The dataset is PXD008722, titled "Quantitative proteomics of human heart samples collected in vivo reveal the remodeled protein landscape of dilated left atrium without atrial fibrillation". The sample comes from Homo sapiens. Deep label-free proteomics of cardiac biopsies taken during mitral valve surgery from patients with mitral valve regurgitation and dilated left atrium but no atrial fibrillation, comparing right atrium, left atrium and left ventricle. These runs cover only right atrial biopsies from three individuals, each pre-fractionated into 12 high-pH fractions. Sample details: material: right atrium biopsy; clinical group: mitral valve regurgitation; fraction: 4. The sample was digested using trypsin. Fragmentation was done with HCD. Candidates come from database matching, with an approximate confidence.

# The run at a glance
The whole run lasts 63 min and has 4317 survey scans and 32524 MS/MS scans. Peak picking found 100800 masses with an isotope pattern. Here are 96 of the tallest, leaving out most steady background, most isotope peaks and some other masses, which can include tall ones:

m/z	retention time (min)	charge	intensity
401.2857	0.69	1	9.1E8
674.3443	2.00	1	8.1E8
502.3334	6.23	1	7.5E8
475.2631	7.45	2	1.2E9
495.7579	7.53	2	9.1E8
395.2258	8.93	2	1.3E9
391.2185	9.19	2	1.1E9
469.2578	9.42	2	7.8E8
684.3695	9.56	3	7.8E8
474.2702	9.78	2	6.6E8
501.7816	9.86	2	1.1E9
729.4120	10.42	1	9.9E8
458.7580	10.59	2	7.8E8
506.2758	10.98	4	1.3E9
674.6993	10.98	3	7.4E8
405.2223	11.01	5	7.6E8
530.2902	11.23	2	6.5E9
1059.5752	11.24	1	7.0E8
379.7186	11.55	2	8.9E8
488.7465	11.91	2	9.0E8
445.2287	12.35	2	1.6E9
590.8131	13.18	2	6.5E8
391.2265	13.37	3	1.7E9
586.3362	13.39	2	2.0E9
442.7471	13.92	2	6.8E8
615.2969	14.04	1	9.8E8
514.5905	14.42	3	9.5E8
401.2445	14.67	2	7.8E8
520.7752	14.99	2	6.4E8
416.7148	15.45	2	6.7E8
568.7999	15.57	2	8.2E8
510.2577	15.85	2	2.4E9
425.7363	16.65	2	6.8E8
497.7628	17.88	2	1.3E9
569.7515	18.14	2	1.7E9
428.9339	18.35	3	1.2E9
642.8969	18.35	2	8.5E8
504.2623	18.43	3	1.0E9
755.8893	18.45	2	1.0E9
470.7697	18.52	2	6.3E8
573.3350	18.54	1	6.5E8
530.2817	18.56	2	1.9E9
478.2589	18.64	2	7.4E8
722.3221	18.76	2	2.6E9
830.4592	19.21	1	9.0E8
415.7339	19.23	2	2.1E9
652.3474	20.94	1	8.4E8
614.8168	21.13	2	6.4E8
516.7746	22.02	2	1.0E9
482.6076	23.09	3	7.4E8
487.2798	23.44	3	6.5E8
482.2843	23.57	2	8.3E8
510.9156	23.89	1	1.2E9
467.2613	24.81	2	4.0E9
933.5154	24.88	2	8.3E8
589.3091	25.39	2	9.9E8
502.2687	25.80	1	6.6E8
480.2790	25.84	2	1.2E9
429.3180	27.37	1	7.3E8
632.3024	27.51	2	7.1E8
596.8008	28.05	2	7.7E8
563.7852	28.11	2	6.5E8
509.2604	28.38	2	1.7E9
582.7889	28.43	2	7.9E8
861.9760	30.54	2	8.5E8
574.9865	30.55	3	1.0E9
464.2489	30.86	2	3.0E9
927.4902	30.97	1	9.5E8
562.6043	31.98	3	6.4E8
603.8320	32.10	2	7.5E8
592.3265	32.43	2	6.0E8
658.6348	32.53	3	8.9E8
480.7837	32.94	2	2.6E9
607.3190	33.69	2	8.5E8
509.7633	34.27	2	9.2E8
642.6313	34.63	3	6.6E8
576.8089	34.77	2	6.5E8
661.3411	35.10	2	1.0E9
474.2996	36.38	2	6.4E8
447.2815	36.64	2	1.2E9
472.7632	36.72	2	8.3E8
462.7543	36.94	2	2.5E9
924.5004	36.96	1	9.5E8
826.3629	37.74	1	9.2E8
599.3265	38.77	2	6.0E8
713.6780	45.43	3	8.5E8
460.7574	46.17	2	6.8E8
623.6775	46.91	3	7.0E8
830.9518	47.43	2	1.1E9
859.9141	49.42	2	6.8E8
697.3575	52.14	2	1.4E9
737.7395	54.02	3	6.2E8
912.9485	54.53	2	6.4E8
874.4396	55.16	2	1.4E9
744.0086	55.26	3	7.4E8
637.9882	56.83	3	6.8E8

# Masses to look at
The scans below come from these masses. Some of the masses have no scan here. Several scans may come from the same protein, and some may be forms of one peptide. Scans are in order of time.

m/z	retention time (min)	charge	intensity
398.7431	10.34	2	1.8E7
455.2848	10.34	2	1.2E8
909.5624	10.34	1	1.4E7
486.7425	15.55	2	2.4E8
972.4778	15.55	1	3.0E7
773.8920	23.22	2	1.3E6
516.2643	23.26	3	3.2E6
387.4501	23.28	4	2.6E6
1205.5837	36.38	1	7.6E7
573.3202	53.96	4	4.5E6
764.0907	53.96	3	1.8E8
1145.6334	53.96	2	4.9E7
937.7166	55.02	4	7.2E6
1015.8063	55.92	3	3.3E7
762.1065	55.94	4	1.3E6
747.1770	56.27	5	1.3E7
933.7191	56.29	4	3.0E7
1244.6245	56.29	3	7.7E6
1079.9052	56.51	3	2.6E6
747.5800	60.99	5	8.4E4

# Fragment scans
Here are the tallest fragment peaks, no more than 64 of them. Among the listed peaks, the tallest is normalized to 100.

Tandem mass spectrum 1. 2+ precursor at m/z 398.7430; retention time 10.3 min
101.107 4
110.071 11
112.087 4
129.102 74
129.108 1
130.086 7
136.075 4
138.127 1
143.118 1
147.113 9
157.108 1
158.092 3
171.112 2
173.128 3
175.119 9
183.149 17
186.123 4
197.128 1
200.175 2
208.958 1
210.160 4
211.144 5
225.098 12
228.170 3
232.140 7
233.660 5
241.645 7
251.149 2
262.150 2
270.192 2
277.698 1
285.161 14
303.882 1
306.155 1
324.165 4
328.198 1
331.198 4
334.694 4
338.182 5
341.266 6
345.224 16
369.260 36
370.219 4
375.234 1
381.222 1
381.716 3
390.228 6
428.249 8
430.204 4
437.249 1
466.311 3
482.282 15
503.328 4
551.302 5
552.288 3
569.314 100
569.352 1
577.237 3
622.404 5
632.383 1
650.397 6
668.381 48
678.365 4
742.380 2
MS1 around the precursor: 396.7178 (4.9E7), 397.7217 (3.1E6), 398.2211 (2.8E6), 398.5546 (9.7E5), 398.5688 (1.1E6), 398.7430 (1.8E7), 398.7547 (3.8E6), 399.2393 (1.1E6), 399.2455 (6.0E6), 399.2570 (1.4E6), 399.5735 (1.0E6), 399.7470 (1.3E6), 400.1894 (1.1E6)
Peak labels: 175.119: y1; 232.140: y2; 345.224: y3; 482.282: y4; 241.645: y4++; 569.314: y5; 285.161: y5++; 668.381: y6; 334.694: y6++; 228.170: b2; 157.108: y1-H2O; 158.092: y1-NH3; 328.198: y3-NH3; 551.302: y5-H2O; 552.288: y5-NH3; 210.160: b2-H2O; 211.144: b2-NH3; 101.107: a1; 200.175: a2; 390.228: p-NH3++; 143.118: internal IG-CO; 171.112: internal IG; 225.098: internal SH; 251.149: internal HI; 306.155: internal VSH-H2O; 324.165: internal VSH; 338.182: internal SHI; 437.249: internal VSHI; 110.071: H immonium; 112.087: R-NH3 immonium
Peptide call: KVSHIGR (secure)

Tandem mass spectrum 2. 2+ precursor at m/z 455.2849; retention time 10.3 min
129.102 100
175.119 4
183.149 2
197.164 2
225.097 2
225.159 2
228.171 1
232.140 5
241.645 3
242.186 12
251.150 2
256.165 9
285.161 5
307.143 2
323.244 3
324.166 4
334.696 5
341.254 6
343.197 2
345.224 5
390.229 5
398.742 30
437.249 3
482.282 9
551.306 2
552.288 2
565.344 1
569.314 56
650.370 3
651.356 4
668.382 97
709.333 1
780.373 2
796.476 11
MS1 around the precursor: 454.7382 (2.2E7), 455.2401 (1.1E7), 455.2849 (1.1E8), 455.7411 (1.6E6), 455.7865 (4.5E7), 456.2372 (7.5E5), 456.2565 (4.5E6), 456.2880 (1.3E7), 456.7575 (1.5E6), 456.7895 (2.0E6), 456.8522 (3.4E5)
Relative to scan 1, this peptide measures about 113.08 Da heavier. The two peak together, so the shorter may have broken off the longer in the ion source. Shared peaks include that scan's y2, y3, y4, y4++, y5, y5++, y6 and y6++. Moved by the same mass: that scan's b2 to 341.254 (b3 here).
Peak labels: 175.119: y1; 232.140: y2; 345.224: y3; 482.282: y4; 241.645: y4++; 569.314: y5; 285.161: y5++; 668.382: y6; 334.696: y6++; 796.476: y7; 398.742: y7++; 242.186: b2; 341.254: b3; 565.344: b5; 551.306: y5-H2O; 552.288: y5-NH3; 650.370: y6-H2O; 651.356: y6-NH3; 390.229: y7-NH3++; 225.159: b2-NH3; 323.244: b3-H2O; 225.097: internal SH; 228.171: internal KV; 251.150: internal HI; 324.166: internal VSH; 437.249: internal VSHI
Peptide call: IKVSHIGR (secure)

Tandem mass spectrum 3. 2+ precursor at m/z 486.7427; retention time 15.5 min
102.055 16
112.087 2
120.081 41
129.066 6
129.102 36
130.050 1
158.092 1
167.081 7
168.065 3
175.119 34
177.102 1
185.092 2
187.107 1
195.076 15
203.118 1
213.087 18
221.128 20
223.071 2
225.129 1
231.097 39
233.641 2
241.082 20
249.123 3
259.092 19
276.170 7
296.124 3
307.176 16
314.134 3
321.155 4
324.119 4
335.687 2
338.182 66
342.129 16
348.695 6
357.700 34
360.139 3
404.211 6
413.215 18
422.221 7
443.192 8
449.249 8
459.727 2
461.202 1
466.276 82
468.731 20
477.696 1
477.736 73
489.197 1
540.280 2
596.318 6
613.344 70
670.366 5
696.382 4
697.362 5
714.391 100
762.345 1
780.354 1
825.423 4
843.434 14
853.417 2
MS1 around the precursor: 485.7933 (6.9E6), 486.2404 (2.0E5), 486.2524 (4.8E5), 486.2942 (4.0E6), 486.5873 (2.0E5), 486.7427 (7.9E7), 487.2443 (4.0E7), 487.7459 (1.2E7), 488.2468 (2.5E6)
Peak labels: 175.119: y1; 338.182: y2; 466.276: y3; 613.344: y4; 307.176: y4++; 714.391: y5; 357.700: y5++; 843.434: y6; 422.221: y6++; 259.092: b2; 360.139: b3; 158.092: y1-NH3; 321.155: y2-NH3; 449.249: y3-NH3; 596.318: y4-NH3; 696.382: y5-H2O; 697.362: y5-NH3; 348.695: y5-H2O++; 825.423: y6-H2O; 413.215: y6-H2O++; 241.082: b2-H2O; 342.129: b3-H2O; 489.197: b4-H2O; 780.354: b6-H2O; 102.055: a1; 231.097: a2; 477.736: p-H2O++; 221.128: internal TF-CO; 249.123: internal TF; 276.170: internal FK; 540.280: internal TFKY; 112.087: R-NH3 immonium; 120.081: F immonium
Peptide call: EETFKYR (secure)

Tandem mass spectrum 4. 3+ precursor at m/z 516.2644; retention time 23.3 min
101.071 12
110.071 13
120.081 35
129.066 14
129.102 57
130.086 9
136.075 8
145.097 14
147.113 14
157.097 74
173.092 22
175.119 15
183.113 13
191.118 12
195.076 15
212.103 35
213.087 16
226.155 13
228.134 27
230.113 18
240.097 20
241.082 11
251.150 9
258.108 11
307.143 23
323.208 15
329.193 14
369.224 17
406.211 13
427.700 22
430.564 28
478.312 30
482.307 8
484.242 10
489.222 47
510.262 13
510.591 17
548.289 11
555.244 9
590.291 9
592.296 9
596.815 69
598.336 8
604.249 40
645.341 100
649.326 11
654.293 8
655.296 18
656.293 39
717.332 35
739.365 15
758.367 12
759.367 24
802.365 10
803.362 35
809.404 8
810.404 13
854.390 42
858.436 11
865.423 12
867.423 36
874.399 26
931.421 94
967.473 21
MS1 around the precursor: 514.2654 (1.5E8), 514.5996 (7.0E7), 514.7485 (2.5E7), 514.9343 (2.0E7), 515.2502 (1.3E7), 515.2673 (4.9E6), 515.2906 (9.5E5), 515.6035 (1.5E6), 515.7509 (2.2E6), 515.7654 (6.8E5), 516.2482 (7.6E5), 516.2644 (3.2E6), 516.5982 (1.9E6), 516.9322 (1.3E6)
Peak labels: 175.119: y1; 329.193: y3; 489.222: y4; 604.249: y5; 717.332: y6; 854.390: y7; 427.700: y7++; 967.473: y8; 484.242: y8++; 548.289: y9++; 596.815: y10++; 645.341: y11++; 430.564: y11+++; 258.108: b2; 240.097: b2-H2O; 241.082: b2-NH3; 649.326: b11-H2O++; 101.071: a1; 230.113: a2; 510.262: p-H2O+++; 510.591: p-NH3+++; 323.208: internal PPK; 110.071: H immonium
Peptide call: QEPPKIHLDC[+57.0215]PGR (secure)

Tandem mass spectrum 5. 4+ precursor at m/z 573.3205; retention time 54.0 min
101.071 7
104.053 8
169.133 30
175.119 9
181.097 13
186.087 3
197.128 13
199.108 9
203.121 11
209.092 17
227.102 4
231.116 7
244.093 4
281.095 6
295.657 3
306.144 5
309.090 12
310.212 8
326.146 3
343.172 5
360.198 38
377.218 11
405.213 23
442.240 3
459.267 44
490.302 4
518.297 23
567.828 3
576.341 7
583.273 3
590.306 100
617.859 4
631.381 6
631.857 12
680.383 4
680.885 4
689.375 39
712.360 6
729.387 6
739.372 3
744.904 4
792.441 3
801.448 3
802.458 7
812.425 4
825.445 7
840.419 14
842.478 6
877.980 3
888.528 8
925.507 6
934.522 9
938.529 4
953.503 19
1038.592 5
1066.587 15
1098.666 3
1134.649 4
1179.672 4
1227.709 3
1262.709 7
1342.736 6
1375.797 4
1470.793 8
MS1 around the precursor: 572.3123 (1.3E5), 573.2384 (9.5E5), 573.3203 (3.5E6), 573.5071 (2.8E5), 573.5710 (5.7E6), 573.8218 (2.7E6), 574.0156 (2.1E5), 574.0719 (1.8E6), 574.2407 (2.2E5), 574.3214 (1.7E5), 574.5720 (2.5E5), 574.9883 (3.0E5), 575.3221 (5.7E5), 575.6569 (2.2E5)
Peak labels: 175.119: y1; 360.198: y3; 459.267: y4; 590.306: y5; 295.657: y5++; 689.375: y6; 802.458: y7; 877.980: y15++; 934.522: y16++; 227.102: b2; 744.904: b13++; 801.448: b14++; 343.172: y3-NH3; 442.240: y4-NH3; 209.092: b2-H2O; 306.144: b3-H2O; 405.213: b4-H2O; 518.297: b5-H2O; 631.381: b6-H2O; 888.528: b8-H2O; 1098.666: b10-H2O; 1227.709: b11-H2O; 1342.736: b12-H2O; 1470.793: b13-H2O; 792.441: b14-H2O++; 199.108: a2; 169.133: internal PV-CO; 186.087: internal GQ; 197.128: internal PV; 203.121: internal VM-CO; 231.116: internal VM; 244.093: internal DQ; 310.212: internal PVL; 583.273: internal PLEDQ; 101.071: Q immonium; 104.053: M immonium
Peptide call: EPPVLITRPLEDQLVMVGQR (secure)

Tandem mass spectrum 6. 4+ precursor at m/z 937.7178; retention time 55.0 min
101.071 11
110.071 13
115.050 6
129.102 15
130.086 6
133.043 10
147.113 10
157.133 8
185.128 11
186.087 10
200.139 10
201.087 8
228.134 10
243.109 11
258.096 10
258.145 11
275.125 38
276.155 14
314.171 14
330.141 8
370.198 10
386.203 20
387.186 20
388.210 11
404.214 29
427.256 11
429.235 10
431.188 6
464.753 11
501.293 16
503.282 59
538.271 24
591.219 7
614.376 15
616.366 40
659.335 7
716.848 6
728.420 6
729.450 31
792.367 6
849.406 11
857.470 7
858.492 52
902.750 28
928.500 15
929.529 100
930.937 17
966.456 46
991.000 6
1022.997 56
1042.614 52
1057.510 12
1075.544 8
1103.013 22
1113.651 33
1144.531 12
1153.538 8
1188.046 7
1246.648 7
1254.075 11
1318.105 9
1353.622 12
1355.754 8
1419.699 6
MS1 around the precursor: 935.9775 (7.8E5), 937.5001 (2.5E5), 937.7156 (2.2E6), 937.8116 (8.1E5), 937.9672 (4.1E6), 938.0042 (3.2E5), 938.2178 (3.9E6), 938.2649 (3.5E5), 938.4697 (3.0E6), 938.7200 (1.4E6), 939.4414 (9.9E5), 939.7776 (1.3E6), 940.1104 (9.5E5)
Peak labels: 147.113: y1; 276.155: y2; 404.214: y3; 503.282: y4; 616.366: y5; 729.450: y6; 858.492: y7; 929.529: y8; 1042.614: y9; 1113.651: y10; 1355.754: y13; 275.125: b2; 388.210: b3; 501.293: b4; 614.376: b5; 728.420: b6; 857.470: b7; 429.235: b7++; 928.500: b8; 464.753: b8++; 1075.544: b9; 538.271: b9++; 659.335: b11++; 716.848: b12++; 849.406: b15++; 930.937: b16++; 966.456: b17++; 1022.997: b18++; 1103.013: b19++; 1153.538: b20++; 1254.075: b23++; 1318.105: b24++; 1353.622: b25++; 902.750: b25+++; 129.102: y1-H2O; 130.086: y1-NH3; 258.145: y2-H2O; 386.203: y3-H2O; 387.186: y3-NH3; 370.198: b3-H2O; 1144.531: b20-H2O++; 1188.046: b21-H2O++; 115.050: internal GG; 157.133: internal AL-CO; 185.128: internal AL; 186.087: internal GQ; 200.139: internal IN-CO; 201.087: internal EA; 228.134: internal IN; 243.109: internal GGQ; 314.171: internal LAE; 330.141: internal SGGQ; 427.256: internal LAEL; 101.071: Q immonium; 110.071: H immonium; 133.043: C(cam) immonium
Peptide call: HHLIINEAM[+15.9949]LEDAGHYALC[+57.0215]TSGGQALAELIVQEK (secure)

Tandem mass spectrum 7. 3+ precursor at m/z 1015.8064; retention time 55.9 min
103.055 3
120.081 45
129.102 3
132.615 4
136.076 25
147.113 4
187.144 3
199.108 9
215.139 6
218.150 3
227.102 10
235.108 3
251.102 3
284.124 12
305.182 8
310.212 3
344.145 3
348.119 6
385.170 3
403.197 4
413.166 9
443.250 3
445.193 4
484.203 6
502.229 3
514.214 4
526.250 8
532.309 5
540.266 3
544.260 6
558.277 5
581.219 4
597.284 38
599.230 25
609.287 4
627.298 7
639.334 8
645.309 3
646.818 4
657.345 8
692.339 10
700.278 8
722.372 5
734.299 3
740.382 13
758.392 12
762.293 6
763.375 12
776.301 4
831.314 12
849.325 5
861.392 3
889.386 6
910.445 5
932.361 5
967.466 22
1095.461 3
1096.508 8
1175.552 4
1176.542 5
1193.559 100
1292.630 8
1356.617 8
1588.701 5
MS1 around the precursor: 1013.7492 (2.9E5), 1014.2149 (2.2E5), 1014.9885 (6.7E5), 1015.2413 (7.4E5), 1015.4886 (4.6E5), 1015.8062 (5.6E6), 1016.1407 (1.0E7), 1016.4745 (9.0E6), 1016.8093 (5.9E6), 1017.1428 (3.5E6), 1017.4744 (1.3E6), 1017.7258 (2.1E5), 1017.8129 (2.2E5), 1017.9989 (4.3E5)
Peak labels: 147.113: y1; 218.150: y2; 305.182: y3; 532.309: y5; 692.339: y6; 763.375: y7; 910.445: y8; 967.466: y9; 1096.508: y10; 1193.559: y11; 597.284: y11++; 1292.630: y12; 646.818: y12++; 215.139: b2; 443.250: b4; 558.277: b5; 657.345: b6; 758.392: b7; 1356.617: b13; 129.102: y1-H2O; 1175.552: y11-H2O; 1176.542: y11-NH3; 310.212: b3-H2O; 540.266: b5-H2O; 639.334: b6-H2O; 740.382: b7-H2O; 1588.701: b15-H2O; 187.144: a2; 199.108: internal TP; 227.102: internal PE; 235.108: internal SF; 251.102: internal YS; 284.124: internal PAD; 344.145: internal IDD; 385.170: internal TPAD; 413.166: internal PADE; 445.193: internal TIDD; 484.203: internal PADEA; 502.229: internal PEGFA; 599.230: internal PADEAD; 120.081: F immonium; 136.076: Y immonium
Peptide call: LTIDDVTPADEADYSFVPEGFAC[+57.0215]NLSAK (secure)

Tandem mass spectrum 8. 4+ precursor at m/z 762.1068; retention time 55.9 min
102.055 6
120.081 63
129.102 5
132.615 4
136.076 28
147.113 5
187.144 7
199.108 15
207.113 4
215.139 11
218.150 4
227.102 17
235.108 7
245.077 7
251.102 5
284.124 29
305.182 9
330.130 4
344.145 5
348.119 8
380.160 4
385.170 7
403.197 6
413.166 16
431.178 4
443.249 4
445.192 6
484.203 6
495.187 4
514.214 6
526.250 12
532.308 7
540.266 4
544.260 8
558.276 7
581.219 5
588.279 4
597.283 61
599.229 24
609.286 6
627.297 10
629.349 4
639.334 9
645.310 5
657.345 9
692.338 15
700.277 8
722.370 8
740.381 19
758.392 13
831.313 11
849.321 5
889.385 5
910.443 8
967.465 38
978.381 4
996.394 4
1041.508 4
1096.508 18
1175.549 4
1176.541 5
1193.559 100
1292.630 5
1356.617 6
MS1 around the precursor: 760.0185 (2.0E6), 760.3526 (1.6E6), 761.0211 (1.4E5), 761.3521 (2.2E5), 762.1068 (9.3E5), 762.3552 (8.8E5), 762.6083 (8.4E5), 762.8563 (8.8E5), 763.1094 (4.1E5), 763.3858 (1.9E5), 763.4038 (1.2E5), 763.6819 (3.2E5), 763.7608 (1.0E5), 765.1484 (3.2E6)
The same neutral mass as scan 7, at another charge and at about the same time. Recurring here: scan 7's y5, y6, y8, y9, y10, y11, y11++ and y12.
Peak labels: 147.113: y1; 218.150: y2; 305.182: y3; 532.308: y5; 692.338: y6; 910.443: y8; 967.465: y9; 1096.508: y10; 1193.559: y11; 597.283: y11++; 1292.630: y12; 215.139: b2; 443.249: b4; 558.276: b5; 657.345: b6; 758.392: b7; 1041.508: b10; 1356.617: b13; 129.102: y1-H2O; 1175.549: y11-H2O; 1176.541: y11-NH3; 588.279: y11-H2O++; 540.266: b5-H2O; 639.334: b6-H2O; 740.381: b7-H2O; 187.144: a2; 629.349: a6; 199.108: internal TP; 207.113: internal SF-CO; 227.102: internal PE; 235.108: internal SF; 245.077: internal DE; 251.102: internal YS; 284.124: internal PAD; 330.130: internal DDV; 344.145: internal IDD; 385.170: internal TPAD; 413.166: internal PADE; 431.178: internal DDVT; 445.192: internal TIDD; 484.203: internal PADEA; 599.229: internal PADEAD; 102.055: E immonium; 120.081: F immonium; 136.076: Y immonium
Peptide call: LTIDDVTPADEADYSFVPEGFAC[+57.0215]NLSAK (secure)

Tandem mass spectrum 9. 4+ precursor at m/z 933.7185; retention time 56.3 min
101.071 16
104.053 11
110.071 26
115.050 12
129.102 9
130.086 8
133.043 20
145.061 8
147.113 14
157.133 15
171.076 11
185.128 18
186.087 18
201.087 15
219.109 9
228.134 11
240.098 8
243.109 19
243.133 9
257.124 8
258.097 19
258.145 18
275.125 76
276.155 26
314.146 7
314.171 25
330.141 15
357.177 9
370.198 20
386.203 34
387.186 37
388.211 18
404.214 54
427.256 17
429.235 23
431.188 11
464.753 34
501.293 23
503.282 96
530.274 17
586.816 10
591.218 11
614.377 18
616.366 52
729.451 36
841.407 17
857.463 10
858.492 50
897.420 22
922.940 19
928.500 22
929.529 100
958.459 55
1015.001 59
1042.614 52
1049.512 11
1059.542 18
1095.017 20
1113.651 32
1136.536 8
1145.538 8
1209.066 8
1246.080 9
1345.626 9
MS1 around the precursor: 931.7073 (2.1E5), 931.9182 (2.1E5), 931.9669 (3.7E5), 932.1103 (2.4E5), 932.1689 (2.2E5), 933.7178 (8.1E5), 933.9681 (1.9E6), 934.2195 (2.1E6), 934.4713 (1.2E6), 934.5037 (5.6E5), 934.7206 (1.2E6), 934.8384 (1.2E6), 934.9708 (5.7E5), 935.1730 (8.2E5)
Relative to scan 6, this peptide measures about 16.00 Da lighter. Shared peaks include that scan's y3, y4, y5, y6, y7, y8, y9 and y10. Shifted by that mass, divided by the ion's charge: scan 6's b9 to 1059.542, b9++ to 530.274, b15++ to 841.407, b16++ to 922.940, b17++ to 958.459.
Peak labels: 147.113: y1; 276.155: y2; 404.214: y3; 503.282: y4; 616.366: y5; 729.451: y6; 858.492: y7; 929.529: y8; 1042.614: y9; 1113.651: y10; 275.125: b2; 388.211: b3; 501.293: b4; 614.377: b5; 857.463: b7; 429.235: b7++; 928.500: b8; 464.753: b8++; 1059.542: b9; 530.274: b9++; 586.816: b10++; 841.407: b15++; 922.940: b16++; 958.459: b17++; 1015.001: b18++; 1095.017: b19++; 1145.538: b20++; 1246.080: b23++; 1345.626: b25++; 897.420: b25+++; 129.102: y1-H2O; 130.086: y1-NH3; 258.145: y2-H2O; 386.203: y3-H2O; 387.186: y3-NH3; 370.198: b3-H2O; 1136.536: b20-H2O++; 115.050: internal GG; 145.061: internal SG; 157.133: internal AL-CO; 185.128: internal AL; 186.087: internal GQ; 201.087: internal EA; 228.134: internal IN; 243.109: internal GGQ; 243.133: internal LE; 257.124: internal GQA; 314.146: internal GGQA; 314.171: internal LAE; 330.141: internal SGGQ; 357.177: internal INE; 427.256: internal LAEL; 101.071: Q immonium; 104.053: M immonium; 110.071: H immonium; 133.043: C(cam) immonium
Peptide call: HHLIINEAMLEDAGHYALC[+57.0215]TSGGQALAELIVQEK (secure)

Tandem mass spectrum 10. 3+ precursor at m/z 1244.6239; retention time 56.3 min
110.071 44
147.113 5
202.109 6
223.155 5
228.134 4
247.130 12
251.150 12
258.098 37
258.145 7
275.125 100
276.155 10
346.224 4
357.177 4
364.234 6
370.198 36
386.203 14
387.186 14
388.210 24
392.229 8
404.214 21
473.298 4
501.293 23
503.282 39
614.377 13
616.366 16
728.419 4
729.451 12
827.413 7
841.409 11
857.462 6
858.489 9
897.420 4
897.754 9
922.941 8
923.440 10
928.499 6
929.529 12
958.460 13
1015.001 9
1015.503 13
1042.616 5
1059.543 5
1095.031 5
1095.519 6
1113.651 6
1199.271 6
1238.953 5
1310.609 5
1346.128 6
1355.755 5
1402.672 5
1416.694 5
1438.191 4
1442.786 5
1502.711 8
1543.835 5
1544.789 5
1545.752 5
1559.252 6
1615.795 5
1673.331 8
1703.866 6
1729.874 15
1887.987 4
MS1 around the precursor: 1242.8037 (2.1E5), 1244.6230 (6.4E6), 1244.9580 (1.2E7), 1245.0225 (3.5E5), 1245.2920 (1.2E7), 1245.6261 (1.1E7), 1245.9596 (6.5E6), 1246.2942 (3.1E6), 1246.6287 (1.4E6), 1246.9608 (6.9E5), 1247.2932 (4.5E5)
Same neutral mass as scan 9, at another charge and at about the same time. Recurring here: scan 9's y3, y4, y5, y6, y7, y8, y9 and y10.
Peak labels: 147.113: y1; 276.155: y2; 404.214: y3; 503.282: y4; 616.366: y5; 729.451: y6; 858.489: y7; 929.529: y8; 1042.616: y9; 1113.651: y10; 1355.755: y13; 1442.786: y14; 1543.835: y15; 1703.866: y16; 1887.987: y18; 1402.672: y26++; 1438.191: y27++; 1502.711: y28++; 275.125: b2; 388.210: b3; 501.293: b4; 251.150: b4++; 614.377: b5; 728.419: b6; 857.462: b7; 928.499: b8; 1059.543: b9; 1416.694: b12; 841.409: b15++; 922.941: b16++; 958.460: b17++; 1015.001: b18++; 258.145: y2-H2O; 386.203: y3-H2O; 387.186: y3-NH3; 370.198: b3-H2O; 247.130: a2; 473.298: a4; 1238.953: p-NH3+++; 228.134: internal IN; 357.177: internal INE; 364.234: internal HLI; 110.071: H immonium; 923.440: b16++ 13C; 1015.503: b18++ 13C
Peptide call: HHLIINEAMLEDAGHYALC[+57.0215]TSGGQALAELIVQEK (secure)

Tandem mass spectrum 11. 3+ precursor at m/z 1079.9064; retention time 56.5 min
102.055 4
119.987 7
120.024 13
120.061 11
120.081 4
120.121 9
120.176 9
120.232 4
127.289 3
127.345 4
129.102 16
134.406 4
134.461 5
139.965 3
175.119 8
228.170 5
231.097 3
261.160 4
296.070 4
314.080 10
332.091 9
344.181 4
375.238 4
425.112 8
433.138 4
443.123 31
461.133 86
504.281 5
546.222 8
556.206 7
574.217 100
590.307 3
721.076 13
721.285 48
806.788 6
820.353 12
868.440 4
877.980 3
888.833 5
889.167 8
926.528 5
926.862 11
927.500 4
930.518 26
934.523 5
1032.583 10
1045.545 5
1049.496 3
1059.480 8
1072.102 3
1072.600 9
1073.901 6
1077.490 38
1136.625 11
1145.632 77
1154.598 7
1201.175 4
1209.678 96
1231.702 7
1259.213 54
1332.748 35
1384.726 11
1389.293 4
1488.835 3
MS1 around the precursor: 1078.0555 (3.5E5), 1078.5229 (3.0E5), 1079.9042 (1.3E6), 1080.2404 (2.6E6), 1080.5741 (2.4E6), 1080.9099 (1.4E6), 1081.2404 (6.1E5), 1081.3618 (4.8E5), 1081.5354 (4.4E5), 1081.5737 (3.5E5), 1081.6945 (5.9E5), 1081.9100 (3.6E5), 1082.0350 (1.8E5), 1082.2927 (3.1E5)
Against scan 5, the neutral mass is about 947.44 Da heavier. The peaks in common include that scan's y1, y5, y15++ and y16++.
Peak labels: 175.119: y1; 590.307: y5; 930.518: y8; 1045.545: y9; 1384.726: y12; 877.980: y15++; 934.523: y16++; 1145.632: y20++; 1209.678: y21++; 1259.213: y22++; 1332.748: y23++; 1389.293: y24++; 332.091: b3; 461.133: b4; 574.217: b5; 721.285: b6; 820.353: b7; 1077.490: b9; 927.500: b16++; 1154.598: b20++; 1072.102: y19-H2O++; 1072.600: y19-NH3++; 1136.625: y20-H2O++; 1201.175: y21-NH3++; 314.080: b3-H2O; 443.123: b4-H2O; 556.206: b5-H2O; 1059.480: b9-H2O; 433.138: a4; 546.222: a5; 1049.496: a9; 1073.901: p-H2O+++; 228.170: internal VK; 231.097: internal TE; 261.160: internal LF; 344.181: internal TEL; 375.238: internal FVK; 504.281: internal FVKE; 102.055: E immonium; 120.081: F immonium
Peptide call: C[+39.9949]STELFVKEPPVLITRPLEDQLVMVGQR (favoured)

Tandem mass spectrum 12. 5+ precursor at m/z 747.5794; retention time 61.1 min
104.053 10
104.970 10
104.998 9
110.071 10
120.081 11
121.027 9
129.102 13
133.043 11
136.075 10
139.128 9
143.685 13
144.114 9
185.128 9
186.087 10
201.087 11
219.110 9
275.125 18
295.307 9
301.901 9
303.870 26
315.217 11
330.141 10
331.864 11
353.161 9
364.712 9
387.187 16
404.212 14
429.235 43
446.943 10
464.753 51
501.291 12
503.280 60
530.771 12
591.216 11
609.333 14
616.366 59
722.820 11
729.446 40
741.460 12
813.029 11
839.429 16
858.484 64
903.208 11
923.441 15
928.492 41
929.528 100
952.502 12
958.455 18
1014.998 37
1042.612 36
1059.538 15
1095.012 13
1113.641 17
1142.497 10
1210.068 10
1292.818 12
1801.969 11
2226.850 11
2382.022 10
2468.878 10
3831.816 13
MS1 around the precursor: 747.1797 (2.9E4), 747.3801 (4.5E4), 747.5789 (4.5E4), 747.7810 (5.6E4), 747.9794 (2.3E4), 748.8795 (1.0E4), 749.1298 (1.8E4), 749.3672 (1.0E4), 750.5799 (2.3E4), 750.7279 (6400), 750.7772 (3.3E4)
Peak labels: 404.212: y3; 503.280: y4; 616.366: y5; 729.446: y6; 858.484: y7; 929.528: y8; 1042.612: y9; 1113.641: y10; 275.125: b2; 501.291: b4; 364.712: b6++; 429.235: b7++; 928.492: b8; 464.753: b8++; 1059.538: b9; 958.455: b17++; 1014.998: b18++; 1095.012: b19++; 129.102: y1-H2O; 387.187: y3-NH3; 185.128: internal AL; 186.087: internal GQ; 201.087: internal EA; 330.141: internal SGGQ; 104.053: M immonium; 110.071: H immonium; 133.043: C(cam) immonium; 136.075: Y immonium
Peptide call: HHLIINEAMLEDAGHYALC[+57.0215]TSGGQALAELIVQEK with an M+2 precursor (secure)

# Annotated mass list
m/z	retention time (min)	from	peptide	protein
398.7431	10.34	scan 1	KVSHIGR	MYBPC3
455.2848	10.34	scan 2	IKVSHIGR	MYBPC3
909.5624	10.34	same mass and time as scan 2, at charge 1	IKVSHIGR	MYBPC3
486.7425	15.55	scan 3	EETFKYR	MYBPC3
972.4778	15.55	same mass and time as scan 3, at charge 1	EETFKYR	MYBPC3
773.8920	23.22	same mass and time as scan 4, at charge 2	QEPPKIHLDC[+57.0215]PGR	MYBPC3
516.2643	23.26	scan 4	QEPPKIHLDC[+57.0215]PGR	MYBPC3
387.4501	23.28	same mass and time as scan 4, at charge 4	QEPPKIHLDC[+57.0215]PGR	MYBPC3
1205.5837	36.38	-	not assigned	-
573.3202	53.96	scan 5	EPPVLITRPLEDQLVMVGQR	MYBPC3
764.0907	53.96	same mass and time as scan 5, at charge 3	EPPVLITRPLEDQLVMVGQR	MYBPC3
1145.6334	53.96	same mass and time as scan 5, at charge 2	EPPVLITRPLEDQLVMVGQR	MYBPC3
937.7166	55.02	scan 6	HHLIINEAM[+15.9949]LEDAGHYALC[+57.0215]TSGGQALAELIVQEK	MYBPC3
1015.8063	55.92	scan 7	LTIDDVTPADEADYSFVPEGFAC[+57.0215]NLSAK	MYBPC3
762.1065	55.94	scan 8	LTIDDVTPADEADYSFVPEGFAC[+57.0215]NLSAK	MYBPC3
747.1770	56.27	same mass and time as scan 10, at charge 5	HHLIINEAMLEDAGHYALC[+57.0215]TSGGQALAELIVQEK	MYBPC3
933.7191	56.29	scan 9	HHLIINEAMLEDAGHYALC[+57.0215]TSGGQALAELIVQEK	MYBPC3
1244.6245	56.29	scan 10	HHLIINEAMLEDAGHYALC[+57.0215]TSGGQALAELIVQEK	MYBPC3
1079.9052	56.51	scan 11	C[+39.9949]STELFVKEPPVLITRPLEDQLVMVGQR (uncertain)	MYBPC3, if the peptide is right
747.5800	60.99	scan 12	HHLIINEAMLEDAGHYALC[+57.0215]TSGGQALAELIVQEK with an M+2 precursor	MYBPC3

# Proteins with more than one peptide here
- Scans 1, 2, 3, 4, 5, 6, 7, 8, 9, 10 and 12: 7 peptides of Myosin-binding protein C, cardiac-type (MYBPC3, Q14896). These scans cover residues 451-470, 496-502, 510-543, 590-597, 601-628 and 642-654 of its 1274 residues. Scan 11 may belong here too.